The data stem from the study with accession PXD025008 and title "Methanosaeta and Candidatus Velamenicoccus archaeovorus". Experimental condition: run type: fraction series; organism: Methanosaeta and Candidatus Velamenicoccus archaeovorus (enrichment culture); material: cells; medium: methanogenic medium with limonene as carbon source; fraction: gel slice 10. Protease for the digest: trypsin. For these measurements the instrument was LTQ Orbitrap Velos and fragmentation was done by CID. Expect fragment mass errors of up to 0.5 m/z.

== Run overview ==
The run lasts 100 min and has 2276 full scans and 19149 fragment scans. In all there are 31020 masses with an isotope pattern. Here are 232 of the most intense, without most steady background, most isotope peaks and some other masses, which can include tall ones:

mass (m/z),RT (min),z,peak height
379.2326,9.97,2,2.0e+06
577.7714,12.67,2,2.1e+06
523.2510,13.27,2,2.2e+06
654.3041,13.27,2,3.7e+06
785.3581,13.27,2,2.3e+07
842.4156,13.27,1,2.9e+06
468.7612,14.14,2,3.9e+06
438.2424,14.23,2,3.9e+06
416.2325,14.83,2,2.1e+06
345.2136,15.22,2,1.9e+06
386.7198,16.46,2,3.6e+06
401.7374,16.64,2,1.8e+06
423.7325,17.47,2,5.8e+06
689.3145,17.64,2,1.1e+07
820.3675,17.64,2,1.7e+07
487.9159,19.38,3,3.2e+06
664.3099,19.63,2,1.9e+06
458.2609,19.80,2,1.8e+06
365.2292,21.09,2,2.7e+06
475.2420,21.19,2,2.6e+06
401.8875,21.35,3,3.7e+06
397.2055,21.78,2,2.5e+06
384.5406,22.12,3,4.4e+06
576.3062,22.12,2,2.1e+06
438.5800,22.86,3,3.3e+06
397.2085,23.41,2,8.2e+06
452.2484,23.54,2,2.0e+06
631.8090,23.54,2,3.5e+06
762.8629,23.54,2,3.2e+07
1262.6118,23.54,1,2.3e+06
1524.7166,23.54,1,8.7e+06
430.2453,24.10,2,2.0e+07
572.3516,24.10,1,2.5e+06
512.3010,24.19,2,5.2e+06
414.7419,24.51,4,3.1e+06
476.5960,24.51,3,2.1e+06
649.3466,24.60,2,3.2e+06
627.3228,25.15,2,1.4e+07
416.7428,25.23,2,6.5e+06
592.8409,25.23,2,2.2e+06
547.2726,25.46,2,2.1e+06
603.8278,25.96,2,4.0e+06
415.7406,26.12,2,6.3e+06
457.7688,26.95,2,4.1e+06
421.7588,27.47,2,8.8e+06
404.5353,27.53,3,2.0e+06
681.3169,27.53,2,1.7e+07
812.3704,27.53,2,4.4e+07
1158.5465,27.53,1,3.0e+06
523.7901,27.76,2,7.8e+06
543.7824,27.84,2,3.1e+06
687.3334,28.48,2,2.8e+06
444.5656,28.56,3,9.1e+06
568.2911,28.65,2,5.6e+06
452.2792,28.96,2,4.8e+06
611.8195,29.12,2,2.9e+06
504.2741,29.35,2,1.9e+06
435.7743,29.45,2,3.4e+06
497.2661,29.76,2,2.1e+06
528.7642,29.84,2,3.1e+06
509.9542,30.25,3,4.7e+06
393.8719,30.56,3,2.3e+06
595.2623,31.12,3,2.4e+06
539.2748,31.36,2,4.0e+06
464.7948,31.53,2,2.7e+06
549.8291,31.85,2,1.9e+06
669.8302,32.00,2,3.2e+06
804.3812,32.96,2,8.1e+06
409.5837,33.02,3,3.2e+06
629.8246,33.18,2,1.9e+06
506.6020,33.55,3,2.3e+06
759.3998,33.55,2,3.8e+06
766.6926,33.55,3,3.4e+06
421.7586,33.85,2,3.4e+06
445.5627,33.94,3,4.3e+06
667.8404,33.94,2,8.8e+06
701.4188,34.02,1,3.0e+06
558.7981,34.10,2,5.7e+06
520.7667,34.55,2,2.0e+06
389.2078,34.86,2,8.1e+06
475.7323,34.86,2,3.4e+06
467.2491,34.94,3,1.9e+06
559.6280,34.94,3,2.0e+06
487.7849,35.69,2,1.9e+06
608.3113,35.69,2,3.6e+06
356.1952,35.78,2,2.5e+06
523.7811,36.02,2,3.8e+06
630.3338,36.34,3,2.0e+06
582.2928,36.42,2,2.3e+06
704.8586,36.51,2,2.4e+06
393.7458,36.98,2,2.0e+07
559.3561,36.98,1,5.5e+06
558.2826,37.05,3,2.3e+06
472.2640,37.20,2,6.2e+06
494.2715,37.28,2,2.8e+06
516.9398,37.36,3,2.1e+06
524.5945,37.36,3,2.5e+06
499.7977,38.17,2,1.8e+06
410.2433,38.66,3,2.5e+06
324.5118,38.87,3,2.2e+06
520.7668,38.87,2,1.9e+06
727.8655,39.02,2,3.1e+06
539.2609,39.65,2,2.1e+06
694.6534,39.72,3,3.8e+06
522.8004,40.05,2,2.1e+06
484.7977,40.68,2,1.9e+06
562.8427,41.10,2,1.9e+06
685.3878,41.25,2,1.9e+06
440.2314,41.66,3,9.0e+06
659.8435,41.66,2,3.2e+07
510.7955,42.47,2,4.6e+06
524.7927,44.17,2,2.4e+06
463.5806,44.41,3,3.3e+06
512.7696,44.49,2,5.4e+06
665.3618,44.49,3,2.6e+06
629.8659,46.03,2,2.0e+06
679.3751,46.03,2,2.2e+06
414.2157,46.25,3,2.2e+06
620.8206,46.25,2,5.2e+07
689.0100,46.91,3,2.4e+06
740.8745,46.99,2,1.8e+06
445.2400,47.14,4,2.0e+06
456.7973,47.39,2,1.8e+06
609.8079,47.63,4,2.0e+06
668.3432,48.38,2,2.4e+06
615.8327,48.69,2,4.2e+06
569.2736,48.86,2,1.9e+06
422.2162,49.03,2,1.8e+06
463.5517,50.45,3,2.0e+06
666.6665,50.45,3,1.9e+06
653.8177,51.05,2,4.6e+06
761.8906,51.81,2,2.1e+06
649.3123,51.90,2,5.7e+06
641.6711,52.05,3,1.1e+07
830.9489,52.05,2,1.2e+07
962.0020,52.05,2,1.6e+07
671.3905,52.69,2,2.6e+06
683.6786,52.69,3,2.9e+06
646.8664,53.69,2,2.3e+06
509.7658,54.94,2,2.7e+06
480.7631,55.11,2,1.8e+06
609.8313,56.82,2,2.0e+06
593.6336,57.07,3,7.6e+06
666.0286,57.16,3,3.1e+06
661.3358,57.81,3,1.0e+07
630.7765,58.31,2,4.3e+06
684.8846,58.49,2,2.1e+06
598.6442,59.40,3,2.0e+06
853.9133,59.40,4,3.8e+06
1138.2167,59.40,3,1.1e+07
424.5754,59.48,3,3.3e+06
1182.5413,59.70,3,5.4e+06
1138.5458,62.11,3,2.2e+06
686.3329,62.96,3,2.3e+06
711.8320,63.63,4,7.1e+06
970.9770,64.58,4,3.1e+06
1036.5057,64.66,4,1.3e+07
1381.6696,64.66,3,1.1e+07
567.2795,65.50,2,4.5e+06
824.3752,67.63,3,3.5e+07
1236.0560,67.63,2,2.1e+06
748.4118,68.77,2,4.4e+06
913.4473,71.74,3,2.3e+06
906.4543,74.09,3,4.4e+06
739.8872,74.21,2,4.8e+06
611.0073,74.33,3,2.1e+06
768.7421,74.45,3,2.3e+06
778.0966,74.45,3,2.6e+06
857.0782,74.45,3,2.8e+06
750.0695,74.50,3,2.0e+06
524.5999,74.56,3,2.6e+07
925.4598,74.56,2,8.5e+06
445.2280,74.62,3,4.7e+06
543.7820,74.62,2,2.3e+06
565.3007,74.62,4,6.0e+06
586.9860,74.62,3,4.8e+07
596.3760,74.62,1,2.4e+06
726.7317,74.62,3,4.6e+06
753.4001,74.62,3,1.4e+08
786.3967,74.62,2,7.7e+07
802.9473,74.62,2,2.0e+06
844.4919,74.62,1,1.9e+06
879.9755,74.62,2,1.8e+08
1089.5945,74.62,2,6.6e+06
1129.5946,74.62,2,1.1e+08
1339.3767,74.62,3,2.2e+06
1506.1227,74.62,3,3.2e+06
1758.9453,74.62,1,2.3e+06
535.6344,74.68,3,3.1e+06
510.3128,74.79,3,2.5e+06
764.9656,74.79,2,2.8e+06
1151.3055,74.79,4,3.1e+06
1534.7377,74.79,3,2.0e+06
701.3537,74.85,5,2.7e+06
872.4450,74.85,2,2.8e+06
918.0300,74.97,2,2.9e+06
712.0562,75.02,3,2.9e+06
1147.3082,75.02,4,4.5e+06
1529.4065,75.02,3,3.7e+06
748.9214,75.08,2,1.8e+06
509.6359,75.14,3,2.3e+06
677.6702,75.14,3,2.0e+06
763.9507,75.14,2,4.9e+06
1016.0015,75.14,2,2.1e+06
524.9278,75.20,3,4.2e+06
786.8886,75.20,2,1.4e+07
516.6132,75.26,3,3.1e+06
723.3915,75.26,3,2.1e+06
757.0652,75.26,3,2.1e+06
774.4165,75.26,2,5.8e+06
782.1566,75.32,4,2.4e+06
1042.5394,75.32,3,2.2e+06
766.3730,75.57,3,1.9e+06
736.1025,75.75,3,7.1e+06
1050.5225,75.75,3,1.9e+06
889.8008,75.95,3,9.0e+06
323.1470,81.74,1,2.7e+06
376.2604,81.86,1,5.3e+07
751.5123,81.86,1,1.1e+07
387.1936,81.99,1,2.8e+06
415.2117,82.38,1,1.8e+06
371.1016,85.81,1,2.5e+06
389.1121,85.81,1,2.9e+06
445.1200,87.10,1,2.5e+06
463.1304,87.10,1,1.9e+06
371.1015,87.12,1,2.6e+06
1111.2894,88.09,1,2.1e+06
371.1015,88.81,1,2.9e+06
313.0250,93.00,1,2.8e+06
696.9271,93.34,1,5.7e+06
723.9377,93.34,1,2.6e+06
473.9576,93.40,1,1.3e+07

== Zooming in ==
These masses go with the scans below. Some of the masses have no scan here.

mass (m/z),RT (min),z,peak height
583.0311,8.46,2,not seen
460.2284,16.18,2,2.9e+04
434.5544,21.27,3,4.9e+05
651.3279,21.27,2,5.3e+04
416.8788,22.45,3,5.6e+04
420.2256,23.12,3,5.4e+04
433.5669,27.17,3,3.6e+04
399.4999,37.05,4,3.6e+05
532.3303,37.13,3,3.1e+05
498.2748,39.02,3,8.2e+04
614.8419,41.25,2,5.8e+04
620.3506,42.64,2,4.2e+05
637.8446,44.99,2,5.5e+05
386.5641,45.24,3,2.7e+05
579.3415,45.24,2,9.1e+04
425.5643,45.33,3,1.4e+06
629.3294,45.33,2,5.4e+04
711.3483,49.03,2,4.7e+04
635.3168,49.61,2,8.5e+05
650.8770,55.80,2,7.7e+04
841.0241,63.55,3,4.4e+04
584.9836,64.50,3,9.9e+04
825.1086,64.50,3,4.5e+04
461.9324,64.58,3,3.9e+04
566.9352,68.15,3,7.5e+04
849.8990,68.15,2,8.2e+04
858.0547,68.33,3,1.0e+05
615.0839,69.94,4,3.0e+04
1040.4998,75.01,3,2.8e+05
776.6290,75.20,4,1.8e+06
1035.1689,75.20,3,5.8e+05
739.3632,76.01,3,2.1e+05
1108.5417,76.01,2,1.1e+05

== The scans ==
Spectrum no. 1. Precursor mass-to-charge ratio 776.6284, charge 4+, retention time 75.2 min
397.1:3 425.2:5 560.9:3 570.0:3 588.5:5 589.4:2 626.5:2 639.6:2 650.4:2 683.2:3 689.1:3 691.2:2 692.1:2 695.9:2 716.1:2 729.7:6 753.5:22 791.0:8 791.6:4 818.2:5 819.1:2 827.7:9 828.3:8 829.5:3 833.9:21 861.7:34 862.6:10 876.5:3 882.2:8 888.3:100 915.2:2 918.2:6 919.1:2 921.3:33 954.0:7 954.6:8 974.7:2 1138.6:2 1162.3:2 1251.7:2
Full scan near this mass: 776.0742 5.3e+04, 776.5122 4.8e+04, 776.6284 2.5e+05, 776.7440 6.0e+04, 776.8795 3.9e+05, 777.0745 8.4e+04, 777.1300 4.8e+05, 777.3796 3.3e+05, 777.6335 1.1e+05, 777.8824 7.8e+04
Peak annotations:
650.4	y5
639.6	y10(2+)
753.5	y12(2+) +EV
818.2	y13(2+) +E
861.7	y14(2+) +S
695.9	y17(3+) +HIL
921.3	y23(3+)
954.0	y24(3+) +V
1162.3	b20(2+)
827.7	y21-H2O(3+)
425.2	b4-H2O
1138.6	b10-H2O
1251.7	b11-H2O
791.0	b14-H2O(2+) or y20(3+)
882.2	y22-H2O(3+) or y22-NH3(3+)
ID: EDVVYQLATHILSEEVTHEEMFENLK
Estimated probability: 0.99
Other candidates: -

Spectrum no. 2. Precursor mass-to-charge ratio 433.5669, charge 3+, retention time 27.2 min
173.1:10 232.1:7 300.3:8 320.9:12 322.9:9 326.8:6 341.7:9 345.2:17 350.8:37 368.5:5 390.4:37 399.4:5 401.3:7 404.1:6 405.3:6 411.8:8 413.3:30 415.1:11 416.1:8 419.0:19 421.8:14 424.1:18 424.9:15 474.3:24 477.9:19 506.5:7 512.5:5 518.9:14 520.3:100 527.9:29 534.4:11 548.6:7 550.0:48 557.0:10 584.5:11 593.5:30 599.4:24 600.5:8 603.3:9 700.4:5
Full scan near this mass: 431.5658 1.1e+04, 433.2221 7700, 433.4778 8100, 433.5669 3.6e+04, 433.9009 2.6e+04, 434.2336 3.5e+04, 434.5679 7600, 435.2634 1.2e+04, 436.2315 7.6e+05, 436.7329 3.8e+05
Peak annotations:
232.1	y2 +GR
345.2	y3 +I
474.3	y4 +E
603.3	y5 +E
700.4	y6 +P
350.8	y6(2+)
527.9	y9(2+) +RPT
593.5	y10(2+) +M
599.4	b5
300.3	b5(2+)
413.3	b7(2+) +PE
477.9	b8(2+) +E
534.4	b9(2+) +I
518.9	y9-H2O(2+)
584.5	y10-H2O(2+)
600.5	b5 M+1
ID: IMRPTPEEIGR
Estimated probability: 0.99
Other candidates: -

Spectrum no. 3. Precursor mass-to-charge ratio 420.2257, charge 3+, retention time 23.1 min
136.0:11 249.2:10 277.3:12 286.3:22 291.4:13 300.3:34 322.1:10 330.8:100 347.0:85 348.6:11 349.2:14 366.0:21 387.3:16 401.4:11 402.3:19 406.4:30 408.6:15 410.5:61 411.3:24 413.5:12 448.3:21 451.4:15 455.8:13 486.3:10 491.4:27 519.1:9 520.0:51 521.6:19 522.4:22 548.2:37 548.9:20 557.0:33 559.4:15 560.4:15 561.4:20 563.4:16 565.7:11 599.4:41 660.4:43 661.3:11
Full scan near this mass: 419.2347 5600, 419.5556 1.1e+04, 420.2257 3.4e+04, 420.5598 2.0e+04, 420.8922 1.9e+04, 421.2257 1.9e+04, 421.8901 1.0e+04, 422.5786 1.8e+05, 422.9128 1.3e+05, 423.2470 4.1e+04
Peak annotations:
349.2	y3 +AMK
448.3	y4 +V
563.4	y5 +D
660.4	y6 +P
330.8	y6(2+)
387.3	y7(2+) +I
451.4	y8(2+) +K
520.0	y9(2+) +H
347.0	y9(3+)
548.2	y10(2+) +G
486.3	b4
599.4	b5 +I
300.3	b5(2+)
406.4	b7(2+) +PD
455.8	b8(2+) +V
491.4	b9(2+) +A
557.0	b10(2+) +M
291.4	b5-H2O(2+)
136.0	imm Y
661.3	y6 M+1
ID: YGHKIPDVAMK
Estimated probability: 0.99
Other candidates: -

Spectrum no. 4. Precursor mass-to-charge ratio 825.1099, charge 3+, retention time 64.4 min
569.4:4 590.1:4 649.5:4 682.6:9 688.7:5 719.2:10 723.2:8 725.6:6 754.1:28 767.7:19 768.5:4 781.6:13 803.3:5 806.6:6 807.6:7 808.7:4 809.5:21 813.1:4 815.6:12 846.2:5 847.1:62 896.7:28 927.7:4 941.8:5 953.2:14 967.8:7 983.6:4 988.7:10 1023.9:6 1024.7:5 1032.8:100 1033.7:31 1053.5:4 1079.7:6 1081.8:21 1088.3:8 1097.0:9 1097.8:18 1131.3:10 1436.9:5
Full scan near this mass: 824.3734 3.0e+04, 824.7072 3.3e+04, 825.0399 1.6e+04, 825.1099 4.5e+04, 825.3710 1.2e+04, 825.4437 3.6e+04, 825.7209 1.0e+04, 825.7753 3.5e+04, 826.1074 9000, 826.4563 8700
Peak annotations:
725.6	y13(2+)
754.1	y14(2+) +G
847.1	y16(2+) +GE
896.7	y17(2+) +V
953.2	y18(2+) +L
988.7	y19(2+) +A
1081.8	y21(2+) +GE
1131.3	y22(2+) +V
569.4	b6
682.6	b7 +L
781.6	b8 +V
967.8	b10 +GE
809.5	y15-H2O(2+)
ID: VLVGEALVGEGPEVAHIDLVM(ox)GPR
Estimated probability: 0.90
Other candidates: -

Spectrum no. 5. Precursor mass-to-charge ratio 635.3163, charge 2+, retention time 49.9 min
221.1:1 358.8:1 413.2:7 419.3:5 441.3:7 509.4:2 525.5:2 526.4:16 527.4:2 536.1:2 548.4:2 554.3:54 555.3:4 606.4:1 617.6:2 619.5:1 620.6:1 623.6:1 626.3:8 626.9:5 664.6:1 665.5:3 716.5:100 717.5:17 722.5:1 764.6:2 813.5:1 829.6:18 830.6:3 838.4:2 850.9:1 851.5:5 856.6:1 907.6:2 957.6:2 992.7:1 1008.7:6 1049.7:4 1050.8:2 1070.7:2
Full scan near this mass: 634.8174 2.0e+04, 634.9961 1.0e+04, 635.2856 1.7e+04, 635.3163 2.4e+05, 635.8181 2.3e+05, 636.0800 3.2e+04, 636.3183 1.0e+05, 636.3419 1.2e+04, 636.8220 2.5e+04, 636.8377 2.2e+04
Peak annotations:
419.3	y3 +PFR
548.4	y4 +E
716.5	y6 +PA
829.6	y7 +I
1049.7	y9 +GY
441.3	b4
554.3	b5 +I
851.5	b8 +PAE
413.2	a4
526.4	a5
626.3	prec-H2O(2+)
555.3	b5 M+1
717.5	y6 M+1
830.6	y7 M+1
1050.8	y9 M+1
ID: GYGYIPAEPFR
Estimated probability: 0.99
Other candidates: -

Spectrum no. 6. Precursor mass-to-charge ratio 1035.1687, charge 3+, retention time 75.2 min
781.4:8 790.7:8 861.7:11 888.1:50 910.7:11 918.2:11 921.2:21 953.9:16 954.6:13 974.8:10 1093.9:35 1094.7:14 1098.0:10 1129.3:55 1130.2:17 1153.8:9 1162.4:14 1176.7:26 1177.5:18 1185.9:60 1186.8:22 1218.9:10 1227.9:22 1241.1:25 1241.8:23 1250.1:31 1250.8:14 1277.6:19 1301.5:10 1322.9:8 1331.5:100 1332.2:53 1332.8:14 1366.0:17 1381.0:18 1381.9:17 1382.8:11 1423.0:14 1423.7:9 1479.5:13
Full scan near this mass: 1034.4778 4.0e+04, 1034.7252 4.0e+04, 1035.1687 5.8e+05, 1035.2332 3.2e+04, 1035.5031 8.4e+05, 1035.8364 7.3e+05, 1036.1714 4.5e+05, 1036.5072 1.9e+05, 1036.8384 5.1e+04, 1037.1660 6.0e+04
Peak annotations:
781.4	y6
1176.7	y9 +HEE
1277.6	y10 +T
861.7	y14(2+)
918.2	y15(2+) +L
974.8	y16(2+) +I
1093.9	y18(2+) +TH
1129.3	y19(2+) +A
1185.9	y20(2+) +L
1250.1	y21(2+) +Q
1331.5	y22(2+) +Y
888.1	y22(3+)
1381.0	y23(2+) +V
1098.0	b19(2+)
1162.4	b20(2+) +E
1227.9	b21(2+) +M
1301.5	b22(2+) +F
1366.0	b23(2+) +E
1423.0	b24(2+) +N
1479.5	b25(2+) +L
1177.5	y9 M+1
ID: EDVVYQLATHILSEEVTHEEMFENLK
Estimated probability: 0.99
Other candidates: -

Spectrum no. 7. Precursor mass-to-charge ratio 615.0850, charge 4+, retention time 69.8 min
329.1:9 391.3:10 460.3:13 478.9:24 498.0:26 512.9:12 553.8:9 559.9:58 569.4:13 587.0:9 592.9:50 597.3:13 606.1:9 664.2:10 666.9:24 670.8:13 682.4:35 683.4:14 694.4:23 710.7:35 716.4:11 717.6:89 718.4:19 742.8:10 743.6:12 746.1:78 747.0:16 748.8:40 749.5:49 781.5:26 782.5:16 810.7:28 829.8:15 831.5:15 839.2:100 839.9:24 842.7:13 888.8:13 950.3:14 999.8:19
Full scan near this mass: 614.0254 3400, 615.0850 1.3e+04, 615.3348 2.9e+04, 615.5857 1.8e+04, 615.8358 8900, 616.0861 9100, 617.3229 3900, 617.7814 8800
Against scan 4, the neutral mass is about 16.00 Da lighter. Shared peaks include scan 4's b6, b7 and b8. Moved by the same mass, divided by the ion's charge: that scan's y13(2+) to 717.6, y14(2+) to 746.1, y16(2+) to 839.2, y17(2+) to 888.8.
Peak annotations:
329.1	y3 +GPR
460.3	y4 +M
717.6	y13(2+)
478.9	y13(3+)
746.1	y14(2+) +G
810.7	y15(2+) +E
839.2	y16(2+) +G
559.9	y16(3+)
888.8	y17(2+) +V
592.9	y17(3+)
716.4	y21(3+)
749.5	y22(3+) +V
569.4	b6
682.4	b7 +L
781.5	b8 +V
710.7	b15(2+)
950.3	b19(2+)
999.8	b20(2+) +V
683.4	b7 M+1
782.5	b8 M+1
ID: VLVGEALVGEGPEVAHIDLVMGPR
Estimated probability: 0.99
Other candidates: -

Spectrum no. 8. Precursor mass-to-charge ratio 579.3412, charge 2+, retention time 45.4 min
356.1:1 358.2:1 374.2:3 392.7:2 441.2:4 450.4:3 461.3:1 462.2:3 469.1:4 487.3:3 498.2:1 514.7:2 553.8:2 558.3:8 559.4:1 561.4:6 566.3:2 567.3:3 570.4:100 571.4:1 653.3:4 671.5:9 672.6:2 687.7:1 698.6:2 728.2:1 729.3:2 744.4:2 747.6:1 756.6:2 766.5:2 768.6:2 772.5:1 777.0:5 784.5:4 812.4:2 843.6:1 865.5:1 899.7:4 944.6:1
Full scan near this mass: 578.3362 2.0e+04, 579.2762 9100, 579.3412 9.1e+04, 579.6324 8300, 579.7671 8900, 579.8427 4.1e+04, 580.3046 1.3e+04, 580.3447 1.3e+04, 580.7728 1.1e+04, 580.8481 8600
Peak annotations:
558.3	y5
899.7	y8 +DIL
450.4	y8(2+)
469.1	b4-H2O
653.3	b6-H2O
756.6	a7
671.5	y6 or b6
570.4	prec-H2O(2+)
559.4	y5 M+1
ID: EEDILAIVKK
Estimated probability: 0.99
Other candidates: -

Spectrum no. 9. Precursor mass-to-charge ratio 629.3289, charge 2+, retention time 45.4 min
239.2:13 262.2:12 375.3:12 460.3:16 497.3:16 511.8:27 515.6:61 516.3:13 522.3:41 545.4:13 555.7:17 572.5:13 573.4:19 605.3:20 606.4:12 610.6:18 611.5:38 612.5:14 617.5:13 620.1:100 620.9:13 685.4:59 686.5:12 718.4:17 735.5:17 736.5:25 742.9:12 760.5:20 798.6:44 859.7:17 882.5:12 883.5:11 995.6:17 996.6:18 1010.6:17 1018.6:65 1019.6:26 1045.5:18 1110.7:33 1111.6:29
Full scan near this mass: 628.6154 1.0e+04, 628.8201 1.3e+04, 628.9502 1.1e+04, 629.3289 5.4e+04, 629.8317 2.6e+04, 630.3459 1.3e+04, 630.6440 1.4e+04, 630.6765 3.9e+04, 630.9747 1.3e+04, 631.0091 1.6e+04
Peak annotations:
262.2	y2 +DK
375.3	y3 +I
522.3	y4 +F
685.4	y5 +Y
798.6	y6 +L
1018.6	y8 +GY
460.3	b4
573.4	b5 +L
736.5	b6 +Y
883.5	b7 +F
996.6	b8 +I
1111.6	b9 +D
718.4	b6-H2O
545.4	a5
620.1	prec-H2O(2+)
686.5	y5 M+1
1019.6	y8 M+1
ID: (pyro)-QKGYLYFIDK
Estimated probability: 0.99
Other candidates: -

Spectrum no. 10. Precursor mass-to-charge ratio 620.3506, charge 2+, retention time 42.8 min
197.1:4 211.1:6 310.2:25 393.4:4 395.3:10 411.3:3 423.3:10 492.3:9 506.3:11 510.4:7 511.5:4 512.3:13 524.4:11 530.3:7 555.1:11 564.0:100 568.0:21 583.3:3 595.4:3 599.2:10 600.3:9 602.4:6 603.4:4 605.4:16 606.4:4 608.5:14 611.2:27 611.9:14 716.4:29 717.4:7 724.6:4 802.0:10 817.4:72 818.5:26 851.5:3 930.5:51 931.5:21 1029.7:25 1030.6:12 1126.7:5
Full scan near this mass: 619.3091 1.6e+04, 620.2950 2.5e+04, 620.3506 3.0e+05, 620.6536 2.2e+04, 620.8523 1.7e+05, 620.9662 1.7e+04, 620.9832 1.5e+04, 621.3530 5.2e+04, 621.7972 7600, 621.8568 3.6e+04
Peak annotations:
716.4	y6
817.4	y7 +T
930.5	y8 +L
1029.7	y9 +V
1126.7	y10 +P
564.0	y10(2+)
211.1	b2 +IP
310.2	b3 +V
423.3	b4 +L
524.4	b5 +T
568.0	b10(2+)
599.2	y5-H2O
506.3	b5-H2O
605.4	b6-H2O
395.3	a4
595.4	a6
611.2	prec-H2O(2+)
717.4	y6 M+1
818.5	y7 M+1
931.5	y8 M+1
1030.6	y9 M+1
ID: IPVLTVPREES
Estimated probability: 0.99
Other candidates: -

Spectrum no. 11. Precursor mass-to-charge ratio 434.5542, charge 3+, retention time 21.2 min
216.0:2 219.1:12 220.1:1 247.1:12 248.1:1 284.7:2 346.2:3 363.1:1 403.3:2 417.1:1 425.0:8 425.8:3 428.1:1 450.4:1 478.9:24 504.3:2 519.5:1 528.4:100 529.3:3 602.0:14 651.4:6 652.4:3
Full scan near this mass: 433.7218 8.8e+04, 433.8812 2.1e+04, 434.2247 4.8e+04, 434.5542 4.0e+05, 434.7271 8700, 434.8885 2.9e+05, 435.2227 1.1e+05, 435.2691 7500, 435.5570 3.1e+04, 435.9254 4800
Peak annotations:
284.7	y5(2+)
478.9	y9(2+)
528.4	y10(2+) +V
602.0	y11(2+) +F
247.1	b2 +VF
346.2	b3 +V
219.1	a2
504.3	a5
ID: VFVGESDVHQGK
Estimated probability: 0.90
Other candidates: -

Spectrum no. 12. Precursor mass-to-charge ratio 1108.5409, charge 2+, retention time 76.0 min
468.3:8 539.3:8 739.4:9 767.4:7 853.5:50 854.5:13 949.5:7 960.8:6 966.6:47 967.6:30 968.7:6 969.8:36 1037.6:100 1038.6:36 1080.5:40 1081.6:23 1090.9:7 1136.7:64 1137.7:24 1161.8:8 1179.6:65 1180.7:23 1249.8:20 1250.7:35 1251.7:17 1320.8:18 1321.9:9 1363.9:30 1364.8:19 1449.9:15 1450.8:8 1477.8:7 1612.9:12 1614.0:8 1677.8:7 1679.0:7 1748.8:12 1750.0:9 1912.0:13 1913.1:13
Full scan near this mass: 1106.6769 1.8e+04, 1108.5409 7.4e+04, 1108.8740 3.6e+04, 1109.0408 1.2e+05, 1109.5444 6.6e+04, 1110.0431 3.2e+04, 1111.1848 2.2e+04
Peak annotations:
468.3	y4
539.3	y5 +A
739.4	y7 +EA
853.5	y8 +N
966.6	y9 +L
1037.6	y10 +A
1136.7	y11 +V
1249.8	y12 +I
1320.8	y13 +A
1449.9	y14 +E
1612.9	y15 +Y
969.8	y18(2+) +PDL
767.4	b6
1080.5	b9 +EAI
1179.6	b10 +V
1250.7	b11 +A
1363.9	b12 +L
1477.8	b13 +N
1677.8	b15 +EA
1748.8	b16 +A
1912.0	b17 +Y
960.8	y18-H2O(2+)
1161.8	b10-H2O
854.5	y8 M+1
1038.6	y10 M+1
1081.6	b9 M+1
1137.7	y11 M+1
1180.7	b10 M+1
1251.7	b11 M+1
1321.9	y13 M+1
1364.8	b12 M+1
1450.8	y14 M+1
1614.0	y15 M+1
1679.0	b15 M+1
1750.0	b16 M+1
1913.1	b17 M+1
ID: DYPDLYEAIVALNEAAYTGK
Estimated probability: 0.99
Other candidates: -

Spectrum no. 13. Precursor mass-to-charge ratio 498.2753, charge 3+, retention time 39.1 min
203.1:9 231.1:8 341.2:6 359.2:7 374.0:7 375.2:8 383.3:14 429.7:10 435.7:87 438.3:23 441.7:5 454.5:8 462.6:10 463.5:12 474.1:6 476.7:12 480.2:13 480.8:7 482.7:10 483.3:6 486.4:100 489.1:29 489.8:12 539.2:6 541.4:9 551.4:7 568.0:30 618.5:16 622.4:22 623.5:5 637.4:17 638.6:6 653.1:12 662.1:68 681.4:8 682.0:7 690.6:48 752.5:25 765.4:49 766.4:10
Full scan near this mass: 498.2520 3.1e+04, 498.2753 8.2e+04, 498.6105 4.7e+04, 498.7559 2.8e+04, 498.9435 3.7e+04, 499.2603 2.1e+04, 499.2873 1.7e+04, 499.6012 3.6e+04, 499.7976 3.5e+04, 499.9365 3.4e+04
Peak annotations:
438.3	y4
551.4	y5 +I
622.4	y6 +A
454.5	y9(2+) +DGI
482.7	y10(2+) +G
539.2	y11(2+) +I
618.5	y13(2+) +TG
662.1	y14(2+) +S
441.7	y14(3+)
690.6	y15(2+) +G
359.2	b4
653.1	y14-H2O(2+)
435.7	y14-H2O(3+) or b10(2+)
568.0	y12(2+) or b13-H2O(2+)
623.5	y6 M+1
ID: LGSTGIGDGIAIPHGK
Estimated probability: 0.99
Other candidates: -

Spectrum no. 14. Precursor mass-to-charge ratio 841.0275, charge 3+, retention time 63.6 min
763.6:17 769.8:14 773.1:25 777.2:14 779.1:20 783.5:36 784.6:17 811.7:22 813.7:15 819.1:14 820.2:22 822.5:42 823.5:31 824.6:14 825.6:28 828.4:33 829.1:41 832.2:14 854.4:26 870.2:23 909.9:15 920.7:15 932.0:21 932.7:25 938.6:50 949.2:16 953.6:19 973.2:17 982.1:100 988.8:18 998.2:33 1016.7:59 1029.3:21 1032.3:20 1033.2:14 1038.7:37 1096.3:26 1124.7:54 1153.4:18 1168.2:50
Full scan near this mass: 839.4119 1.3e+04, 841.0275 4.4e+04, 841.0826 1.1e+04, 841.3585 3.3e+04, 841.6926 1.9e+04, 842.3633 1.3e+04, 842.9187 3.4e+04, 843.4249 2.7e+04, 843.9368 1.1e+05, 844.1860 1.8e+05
Peak annotations:
783.5	y6
854.4	y7 +A
953.6	y8 +V
828.4	y14(2+)
938.6	y16(2+) +GY
982.1	y17(2+) +S
1038.7	y18(2+) +I
1096.3	y19(2+) +D
1124.7	y20(2+) +G
1168.2	y21(2+) +S
870.2	b17(2+)
920.7	b18(2+) +T
784.6	y6 M+1
ID: DASGDISGYTFHMADVATDNYDR
Estimated probability: 0.98
Other candidates: -

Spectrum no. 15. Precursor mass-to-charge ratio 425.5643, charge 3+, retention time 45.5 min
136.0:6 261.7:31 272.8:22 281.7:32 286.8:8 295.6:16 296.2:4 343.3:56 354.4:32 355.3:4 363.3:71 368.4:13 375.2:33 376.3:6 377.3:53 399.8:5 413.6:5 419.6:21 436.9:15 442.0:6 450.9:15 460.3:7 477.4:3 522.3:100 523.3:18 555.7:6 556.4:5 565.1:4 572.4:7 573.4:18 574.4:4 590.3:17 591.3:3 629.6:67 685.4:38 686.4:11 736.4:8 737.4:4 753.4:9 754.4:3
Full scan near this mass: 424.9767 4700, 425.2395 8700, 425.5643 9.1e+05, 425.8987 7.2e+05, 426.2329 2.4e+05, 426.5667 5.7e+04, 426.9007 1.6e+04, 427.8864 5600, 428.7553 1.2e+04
Against scan 9, this peptide measures about 17.03 Da heavier. Shared peaks include scan 9's y3, y4 and y5. Moved by the same mass: that scan's b4 to 477.4, b5 to 590.3, b6 to 753.4.
Peak annotations:
375.2	y3 +IDK
522.3	y4 +F
261.7	y4(2+)
685.4	y5 +Y
343.3	y5(2+)
399.8	y6(2+) +L
477.4	b4
590.3	b5 +L
295.6	b5(2+)
753.4	b6 +Y
377.3	b6(2+)
450.9	b7(2+) +F
460.3	b4-NH3
572.4	b5-H2O
286.8	b5-H2O(2+)
368.4	b6-H2O(2+)
555.7	b9-H2O(2+)
419.6	prec-H2O(3+)
136.0	imm Y
376.3	y3 M+1
523.3	y4 M+1
591.3	b5 M+1
686.4	y5 M+1
754.4	b6 M+1
ID: QKGYLYFIDK
Estimated probability: 0.99
Other candidates: -

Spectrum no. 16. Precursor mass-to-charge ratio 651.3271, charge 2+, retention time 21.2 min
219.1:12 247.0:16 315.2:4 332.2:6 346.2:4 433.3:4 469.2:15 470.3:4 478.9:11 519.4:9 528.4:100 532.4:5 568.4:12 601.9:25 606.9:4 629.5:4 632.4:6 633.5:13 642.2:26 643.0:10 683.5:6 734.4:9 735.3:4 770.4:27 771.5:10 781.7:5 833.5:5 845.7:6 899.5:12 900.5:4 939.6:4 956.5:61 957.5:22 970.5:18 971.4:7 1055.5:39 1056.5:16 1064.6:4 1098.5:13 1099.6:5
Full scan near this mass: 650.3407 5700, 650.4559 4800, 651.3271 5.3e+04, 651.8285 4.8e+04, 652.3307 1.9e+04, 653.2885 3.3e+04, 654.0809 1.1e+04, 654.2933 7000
The same neutral mass as scan 11, in a different charge state and at about the same time. Recurring here: that scan's b3, y9(2+), y10(2+) and y11(2+).
Peak annotations:
332.2	y3 +QGK
469.2	y4 +H
568.4	y5 +V
683.5	y6 +D
770.4	y7 +S
899.5	y8 +E
956.5	y9 +G
478.9	y9(2+)
1055.5	y10 +V
528.4	y10(2+)
601.9	y11(2+) +F
346.2	b3 +VFV
532.4	b5 +GE
734.4	b7 +SD
833.5	b8 +V
970.5	b9 +H
1098.5	b10 +Q
315.2	y3-NH3
939.6	y9-NH3
519.4	y10-H2O(2+)
219.1	a2
642.2	prec-H2O(2+)
470.3	y4 M+1
735.3	b7 M+1
771.5	y7 M+1
900.5	y8 M+1
957.5	y9 M+1
971.4	b9 M+1
1056.5	y10 M+1
1099.6	b10 M+1
ID: VFVGESDVHQGK
Estimated probability: 0.99
Other candidates: -

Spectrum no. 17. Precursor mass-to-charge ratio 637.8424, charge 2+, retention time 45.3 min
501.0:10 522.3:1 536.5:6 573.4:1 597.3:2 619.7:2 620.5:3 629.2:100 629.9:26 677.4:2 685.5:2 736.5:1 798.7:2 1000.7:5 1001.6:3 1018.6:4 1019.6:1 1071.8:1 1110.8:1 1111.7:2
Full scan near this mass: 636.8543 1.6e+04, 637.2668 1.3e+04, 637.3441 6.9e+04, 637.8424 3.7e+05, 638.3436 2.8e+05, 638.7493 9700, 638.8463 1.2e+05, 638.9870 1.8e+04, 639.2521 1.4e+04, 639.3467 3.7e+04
Compared with scan 9, the neutral mass is about 17.03 Da heavier. The peaks in common include scan 9's y4, y5 and y8.
Peak annotations:
522.3	y4
685.5	y5 +Y
1018.6	y8 +GYL
1000.7	y8-H2O
501.0	y8-H2O(2+)
1111.7	b9-NH3
629.2	prec-H2O(2+)
1019.6	y8 M+1
ID: QKGYLYFIDK
Estimated probability: 0.99
Other candidates: -

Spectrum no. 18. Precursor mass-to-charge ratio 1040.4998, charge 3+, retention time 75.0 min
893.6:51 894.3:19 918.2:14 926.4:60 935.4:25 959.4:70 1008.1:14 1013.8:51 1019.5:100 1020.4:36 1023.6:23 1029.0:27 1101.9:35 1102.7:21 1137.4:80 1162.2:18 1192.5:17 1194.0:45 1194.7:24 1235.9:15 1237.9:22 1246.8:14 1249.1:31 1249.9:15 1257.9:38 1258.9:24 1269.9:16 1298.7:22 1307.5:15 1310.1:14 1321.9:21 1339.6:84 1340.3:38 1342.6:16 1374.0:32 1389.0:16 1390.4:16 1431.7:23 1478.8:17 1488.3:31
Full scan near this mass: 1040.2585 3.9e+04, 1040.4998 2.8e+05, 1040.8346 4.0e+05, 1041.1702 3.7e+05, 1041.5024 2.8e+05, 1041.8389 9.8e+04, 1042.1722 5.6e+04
Compared with scan 6, this peptide measures about 15.99 Da heavier. Recurring here: that scan's b20(2+). Moved by the same mass, divided by the ion's charge: that scan's b21(2+) to 1235.9, b23(2+) to 1374.0, y9 to 1192.5, y18(2+) to 1101.9, y19(2+) to 1137.4.
Peak annotations:
926.4	y7
1192.5	y9 +HE
1101.9	y18(2+)
1137.4	y19(2+) +A
1194.0	y20(2+) +L
1257.9	y21(2+) +Q
1339.6	y22(2+) +Y
1389.0	y23(2+) +V
959.4	y24(3+) +V
1019.5	b9
1162.2	b20(2+)
1235.9	b21(2+) +M(ox)
1374.0	b23(2+) +FE
1020.4	b9 M+1
ID: EDVVYQLATHILSEEVTHEEM(ox)FENLK
Estimated probability: 0.99
Other candidates: -

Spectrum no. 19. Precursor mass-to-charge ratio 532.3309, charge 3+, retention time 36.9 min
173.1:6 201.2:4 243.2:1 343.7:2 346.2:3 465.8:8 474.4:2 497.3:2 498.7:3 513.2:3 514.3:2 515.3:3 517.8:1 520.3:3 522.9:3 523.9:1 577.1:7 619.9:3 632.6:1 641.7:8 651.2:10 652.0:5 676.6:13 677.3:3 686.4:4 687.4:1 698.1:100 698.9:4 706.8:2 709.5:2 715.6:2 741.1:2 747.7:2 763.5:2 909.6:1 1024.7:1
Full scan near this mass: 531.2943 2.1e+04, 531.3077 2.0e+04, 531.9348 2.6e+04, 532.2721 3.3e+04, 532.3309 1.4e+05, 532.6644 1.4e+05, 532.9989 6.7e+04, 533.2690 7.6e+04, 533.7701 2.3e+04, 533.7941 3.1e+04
Peak annotations:
474.4	y4
686.4	y6 +PD
343.7	y6(2+)
1024.7	y9 +PIK
577.1	y10(2+) +K
641.7	y11(2+) +E
698.1	y12(2+) +L
465.8	y12(3+)
747.7	y13(2+) +V
201.2	b2 +TV
909.6	b8
651.2	b6-NH3
173.1	a2
687.4	y6 M+1
ID: TVLEKPIKPDTLLK
Estimated probability: 0.99
Other candidates: -

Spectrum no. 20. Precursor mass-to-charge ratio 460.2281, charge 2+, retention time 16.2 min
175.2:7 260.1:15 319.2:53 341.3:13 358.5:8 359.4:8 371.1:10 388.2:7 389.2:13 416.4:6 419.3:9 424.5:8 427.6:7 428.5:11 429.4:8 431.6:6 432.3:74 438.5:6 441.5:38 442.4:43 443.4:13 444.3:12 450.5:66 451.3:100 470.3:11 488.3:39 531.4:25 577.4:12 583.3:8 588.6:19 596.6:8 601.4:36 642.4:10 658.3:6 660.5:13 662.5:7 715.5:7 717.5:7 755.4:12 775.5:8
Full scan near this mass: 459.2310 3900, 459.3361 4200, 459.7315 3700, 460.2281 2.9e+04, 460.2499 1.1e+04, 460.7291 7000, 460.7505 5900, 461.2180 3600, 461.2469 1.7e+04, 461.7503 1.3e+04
Peak annotations:
175.2	y1 +R
319.2	y3 +GS
432.3	y4 +I
531.4	y5 +V
660.5	y6 +E
775.5	y7 +D
388.2	y7(2+)
260.1	b3 +SGD
389.2	b4 +E
488.3	b5 +V
601.4	b6 +I
658.3	b7 +G
642.4	y6-H2O
371.1	b4-H2O
470.3	b5-H2O
583.3	b6-H2O
717.5	a8
451.3	prec-H2O(2+)
ID: SGDEVIGSR
Estimated probability: 0.99
Other candidates: -

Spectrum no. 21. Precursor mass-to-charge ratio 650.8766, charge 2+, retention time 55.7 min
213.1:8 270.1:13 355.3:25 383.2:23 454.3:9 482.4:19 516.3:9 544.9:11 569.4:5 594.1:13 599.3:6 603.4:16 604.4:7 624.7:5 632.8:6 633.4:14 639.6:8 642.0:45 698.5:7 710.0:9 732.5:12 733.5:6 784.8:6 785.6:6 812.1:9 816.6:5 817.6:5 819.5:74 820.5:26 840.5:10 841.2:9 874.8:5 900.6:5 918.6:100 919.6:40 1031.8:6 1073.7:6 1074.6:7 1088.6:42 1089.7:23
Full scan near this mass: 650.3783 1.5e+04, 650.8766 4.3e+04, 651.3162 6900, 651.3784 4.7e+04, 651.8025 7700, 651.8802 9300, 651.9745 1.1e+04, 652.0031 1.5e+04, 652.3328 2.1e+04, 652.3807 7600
Peak annotations:
516.3	y4
603.4	y5 +S
732.5	y6 +E
819.5	y7 +S
918.6	y8 +V
1088.6	y10 +GI
544.9	y10(2+)
213.1	b2 +LV
270.1	b3 +G
383.2	b4 +I
482.4	b5 +V
569.4	b6 +S
698.5	b7 +E
785.6	b8 +S
355.3	a4
454.3	a5
642.0	prec-H2O(2+)
604.4	y5 M+1
733.5	y6 M+1
820.5	y7 M+1
919.6	y8 M+1
1089.7	y10 M+1
ID: LVGIVSESDLLR
Estimated probability: 0.99
Other candidates: -

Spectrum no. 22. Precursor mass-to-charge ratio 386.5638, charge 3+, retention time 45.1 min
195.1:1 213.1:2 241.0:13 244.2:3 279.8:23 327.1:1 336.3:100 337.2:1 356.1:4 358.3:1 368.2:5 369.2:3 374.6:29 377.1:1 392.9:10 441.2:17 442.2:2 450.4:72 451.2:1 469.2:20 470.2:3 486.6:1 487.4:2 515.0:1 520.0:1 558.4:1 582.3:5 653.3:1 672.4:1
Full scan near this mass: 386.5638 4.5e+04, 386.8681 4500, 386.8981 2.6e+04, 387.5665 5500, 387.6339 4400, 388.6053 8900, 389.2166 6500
Peak annotations:
374.6	y3 +VKK
279.8	y5(2+) +AI
450.4	y8(2+) +DIL
241.0	b2-H2O
356.1	b3-H2O
469.2	b4-H2O
582.3	b5-H2O
336.3	y6(2+) or b6(2+)
392.9	y7(2+) or b7(2+)
470.2	b4-H2O M+1
ID: EEDILAIVKK
Estimated probability: 0.99
Other candidates: -

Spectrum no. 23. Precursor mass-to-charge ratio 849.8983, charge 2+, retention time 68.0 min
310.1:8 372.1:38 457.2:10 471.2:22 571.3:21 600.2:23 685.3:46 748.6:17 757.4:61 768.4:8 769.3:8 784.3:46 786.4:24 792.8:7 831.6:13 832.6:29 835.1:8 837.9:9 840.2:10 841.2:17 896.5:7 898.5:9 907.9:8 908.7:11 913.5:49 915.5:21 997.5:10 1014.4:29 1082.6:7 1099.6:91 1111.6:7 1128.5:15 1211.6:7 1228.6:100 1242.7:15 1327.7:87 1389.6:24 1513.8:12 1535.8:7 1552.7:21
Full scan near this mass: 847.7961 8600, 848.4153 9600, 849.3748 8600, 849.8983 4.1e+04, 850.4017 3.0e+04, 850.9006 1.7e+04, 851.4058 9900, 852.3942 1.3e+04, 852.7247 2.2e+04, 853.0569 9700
Peak annotations:
310.1	y2 +YK
571.3	y4 +NF
685.3	y5 +N
784.3	y6 +V
913.5	y7 +E
1099.6	y8 +W
1228.6	y9 +E
1327.7	y10 +V
1513.8	y11 +W
757.4	y11(2+)
792.8	y12(2+) +A
372.1	b3 +NAW
471.2	b4 +V
600.2	b5 +E
786.4	b6 +W
915.5	b7 +E
1014.4	b8 +V
1128.5	b9 +N
1242.7	b10 +N
1389.6	b11 +F
1552.7	b12 +Y
896.5	y7-NH3
1082.6	y8-NH3
1211.6	y9-NH3
768.4	b6-H2O
898.5	b7-NH3
997.5	b8-NH3
1111.6	b9-NH3
1535.8	b12-NH3
457.2	y3 or y7(2+)
841.2	prec-H2O(2+)
ID: NAWVEWEVNNFYK
Estimated probability: 0.99
Other candidates: -

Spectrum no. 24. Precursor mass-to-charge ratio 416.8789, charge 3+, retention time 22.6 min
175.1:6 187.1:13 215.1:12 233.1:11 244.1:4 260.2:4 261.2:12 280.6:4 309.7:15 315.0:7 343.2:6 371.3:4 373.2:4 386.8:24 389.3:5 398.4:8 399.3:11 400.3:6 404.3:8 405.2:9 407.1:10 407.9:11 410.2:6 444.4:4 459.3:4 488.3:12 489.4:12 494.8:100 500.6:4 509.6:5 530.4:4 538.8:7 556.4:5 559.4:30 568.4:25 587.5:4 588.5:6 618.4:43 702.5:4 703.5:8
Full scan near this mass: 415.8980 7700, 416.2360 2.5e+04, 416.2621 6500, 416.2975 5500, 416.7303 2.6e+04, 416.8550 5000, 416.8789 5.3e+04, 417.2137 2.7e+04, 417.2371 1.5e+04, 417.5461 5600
Peak annotations: -
ID: unknown

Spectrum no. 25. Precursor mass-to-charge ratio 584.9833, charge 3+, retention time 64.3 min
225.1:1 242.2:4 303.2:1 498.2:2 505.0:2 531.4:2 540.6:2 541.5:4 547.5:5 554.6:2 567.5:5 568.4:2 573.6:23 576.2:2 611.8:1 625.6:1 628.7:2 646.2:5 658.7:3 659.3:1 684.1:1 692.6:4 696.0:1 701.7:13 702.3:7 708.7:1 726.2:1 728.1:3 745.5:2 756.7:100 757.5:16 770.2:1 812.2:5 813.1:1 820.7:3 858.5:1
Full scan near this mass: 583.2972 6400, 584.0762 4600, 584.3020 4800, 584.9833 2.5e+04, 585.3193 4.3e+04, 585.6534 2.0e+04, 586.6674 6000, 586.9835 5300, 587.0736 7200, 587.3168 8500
Peak annotations:
646.2	y6
628.7	y11(2+)
692.6	y12(2+) +Q
728.1	y13(2+) +A
756.7	y14(2+) +G
820.7	y15(2+) +Q
547.5	y15(3+)
242.2	b2 +LQ
ID: LQGAQFLHLVDLDGAR
Estimated probability: 0.99
Other candidates: -

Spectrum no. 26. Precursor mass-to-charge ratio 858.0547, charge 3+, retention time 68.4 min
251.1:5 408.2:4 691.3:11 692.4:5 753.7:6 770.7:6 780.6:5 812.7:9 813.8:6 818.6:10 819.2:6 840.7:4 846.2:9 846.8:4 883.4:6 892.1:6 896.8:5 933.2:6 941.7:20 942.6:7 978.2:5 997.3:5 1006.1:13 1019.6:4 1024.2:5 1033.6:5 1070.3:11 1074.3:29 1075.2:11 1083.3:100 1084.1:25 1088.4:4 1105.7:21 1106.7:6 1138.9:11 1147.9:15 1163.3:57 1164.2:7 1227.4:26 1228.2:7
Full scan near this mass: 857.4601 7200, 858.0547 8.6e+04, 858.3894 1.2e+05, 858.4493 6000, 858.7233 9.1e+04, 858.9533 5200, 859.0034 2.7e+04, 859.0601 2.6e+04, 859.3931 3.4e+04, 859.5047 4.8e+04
Peak annotations:
691.3	y6
1033.6	y9 +DQV
896.8	y15(2+)
978.2	y16(2+) +Y
1083.3	y18(2+) +PL
1147.9	y19(2+) +E
408.2	b3 +DYE
892.1	b14(2+)
941.7	b15(2+) +V
1006.1	b16(2+) +E
1070.3	b17(2+) +Q
1105.7	b18(2+) +A
1163.3	b19(2+) +D
1227.4	b20(2+) +K
818.6	b20(3+)
1074.3	y18-H2O(2+)
251.1	a2
1138.9	y19-H2O(2+) or y19-NH3(2+)
692.4	y6 M+1
ID: DYEPLYHPDYVFDQVEQADKT
Estimated probability: 0.99
Other candidates: -

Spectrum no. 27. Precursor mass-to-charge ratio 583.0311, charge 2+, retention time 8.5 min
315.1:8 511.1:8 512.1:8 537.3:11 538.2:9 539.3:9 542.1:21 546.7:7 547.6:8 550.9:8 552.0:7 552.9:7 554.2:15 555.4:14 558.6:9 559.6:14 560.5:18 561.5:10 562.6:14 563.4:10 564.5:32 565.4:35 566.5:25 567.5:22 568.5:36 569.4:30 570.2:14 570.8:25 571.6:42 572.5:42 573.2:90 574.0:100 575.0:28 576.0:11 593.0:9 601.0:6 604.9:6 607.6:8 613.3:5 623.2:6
Peak annotations: -
ID: not identified

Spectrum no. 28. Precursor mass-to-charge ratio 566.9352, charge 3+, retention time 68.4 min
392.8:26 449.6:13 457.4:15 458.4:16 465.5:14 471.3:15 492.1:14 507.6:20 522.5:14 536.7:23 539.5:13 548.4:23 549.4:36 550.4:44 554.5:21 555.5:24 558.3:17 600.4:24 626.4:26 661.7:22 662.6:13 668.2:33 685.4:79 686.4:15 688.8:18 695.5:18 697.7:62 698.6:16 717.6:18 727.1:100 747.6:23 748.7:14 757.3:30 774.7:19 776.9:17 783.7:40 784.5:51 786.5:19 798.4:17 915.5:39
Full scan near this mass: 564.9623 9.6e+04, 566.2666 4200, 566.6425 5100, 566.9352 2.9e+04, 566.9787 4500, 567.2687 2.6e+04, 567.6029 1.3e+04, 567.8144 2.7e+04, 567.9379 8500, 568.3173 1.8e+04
The same neutral mass as scan 23, in a different charge state and at about the same time. Shared peaks include scan 23's b4, b5, b6, b7, y5 and y6.
Peak annotations:
457.4	y3 +FYK
685.4	y5 +NN
784.5	y6 +V
392.8	y6(2+)
550.4	y8(2+) +WE
471.3	b4
600.4	b5 +E
786.5	b6 +W
915.5	b7 +E
458.4	b7(2+)
695.5	b11(2+)
776.9	b12(2+) +Y
686.4	y5 M+1
ID: NAWVEWEVNNFYK
Estimated probability: 0.99
Other candidates: -

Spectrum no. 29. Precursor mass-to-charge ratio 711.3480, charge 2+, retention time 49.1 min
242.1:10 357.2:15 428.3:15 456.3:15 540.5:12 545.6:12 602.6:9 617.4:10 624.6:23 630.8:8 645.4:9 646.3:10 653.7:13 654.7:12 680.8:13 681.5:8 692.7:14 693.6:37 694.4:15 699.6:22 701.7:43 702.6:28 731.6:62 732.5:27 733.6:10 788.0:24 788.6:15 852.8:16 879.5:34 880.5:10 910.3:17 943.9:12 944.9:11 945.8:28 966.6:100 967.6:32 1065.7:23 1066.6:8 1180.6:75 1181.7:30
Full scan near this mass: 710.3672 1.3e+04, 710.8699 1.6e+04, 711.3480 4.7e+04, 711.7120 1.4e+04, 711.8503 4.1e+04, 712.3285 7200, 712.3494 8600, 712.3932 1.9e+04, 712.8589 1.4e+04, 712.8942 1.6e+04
Peak annotations:
617.4	y5
732.5	y6 +D
879.5	y7 +F
966.6	y8 +S
1065.7	y9 +V
1180.6	y10 +D
242.1	b2 +LQ
357.2	b3 +D
456.3	b4 +V
428.3	a4
733.6	y6 M+1
880.5	y7 M+1
967.6	y8 M+1
1066.6	y9 M+1
1181.7	y10 M+1
ID: LQDVSFDEALER
Estimated probability: 0.99
Other candidates: -

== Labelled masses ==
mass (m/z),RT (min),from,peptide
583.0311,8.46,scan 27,unknown
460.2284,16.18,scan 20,SGDEVIGSR
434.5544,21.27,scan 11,VFVGESDVHQGK
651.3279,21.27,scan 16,VFVGESDVHQGK
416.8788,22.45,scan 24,unknown
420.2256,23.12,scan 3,YGHKIPDVAMK
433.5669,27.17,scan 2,IMRPTPEEIGR
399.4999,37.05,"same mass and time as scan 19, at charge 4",TVLEKPIKPDTLLK
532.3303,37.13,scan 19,TVLEKPIKPDTLLK
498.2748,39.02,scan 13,LGSTGIGDGIAIPHGK
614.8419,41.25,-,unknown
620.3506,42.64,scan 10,IPVLTVPREES
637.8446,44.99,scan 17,QKGYLYFIDK
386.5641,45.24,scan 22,EEDILAIVKK
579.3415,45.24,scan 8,EEDILAIVKK
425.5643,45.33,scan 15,QKGYLYFIDK
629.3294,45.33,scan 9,(pyro)-QKGYLYFIDK
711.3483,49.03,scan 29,LQDVSFDEALER
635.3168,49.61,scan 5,GYGYIPAEPFR
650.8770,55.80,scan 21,LVGIVSESDLLR
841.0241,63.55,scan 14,DASGDISGYTFHMADVATDNYDR
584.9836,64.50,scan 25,LQGAQFLHLVDLDGAR
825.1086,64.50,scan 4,VLVGEALVGEGPEVAHIDLVM(ox)GPR
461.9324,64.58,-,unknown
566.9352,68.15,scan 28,NAWVEWEVNNFYK
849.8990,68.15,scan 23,NAWVEWEVNNFYK
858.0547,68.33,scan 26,DYEPLYHPDYVFDQVEQADKT
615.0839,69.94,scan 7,VLVGEALVGEGPEVAHIDLVMGPR
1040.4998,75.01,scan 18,EDVVYQLATHILSEEVTHEEM(ox)FENLK
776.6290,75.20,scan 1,EDVVYQLATHILSEEVTHEEMFENLK
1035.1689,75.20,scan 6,EDVVYQLATHILSEEVTHEEMFENLK
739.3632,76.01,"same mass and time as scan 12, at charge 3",DYPDLYEAIVALNEAAYTGK
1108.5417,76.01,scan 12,DYPDLYEAIVALNEAAYTGK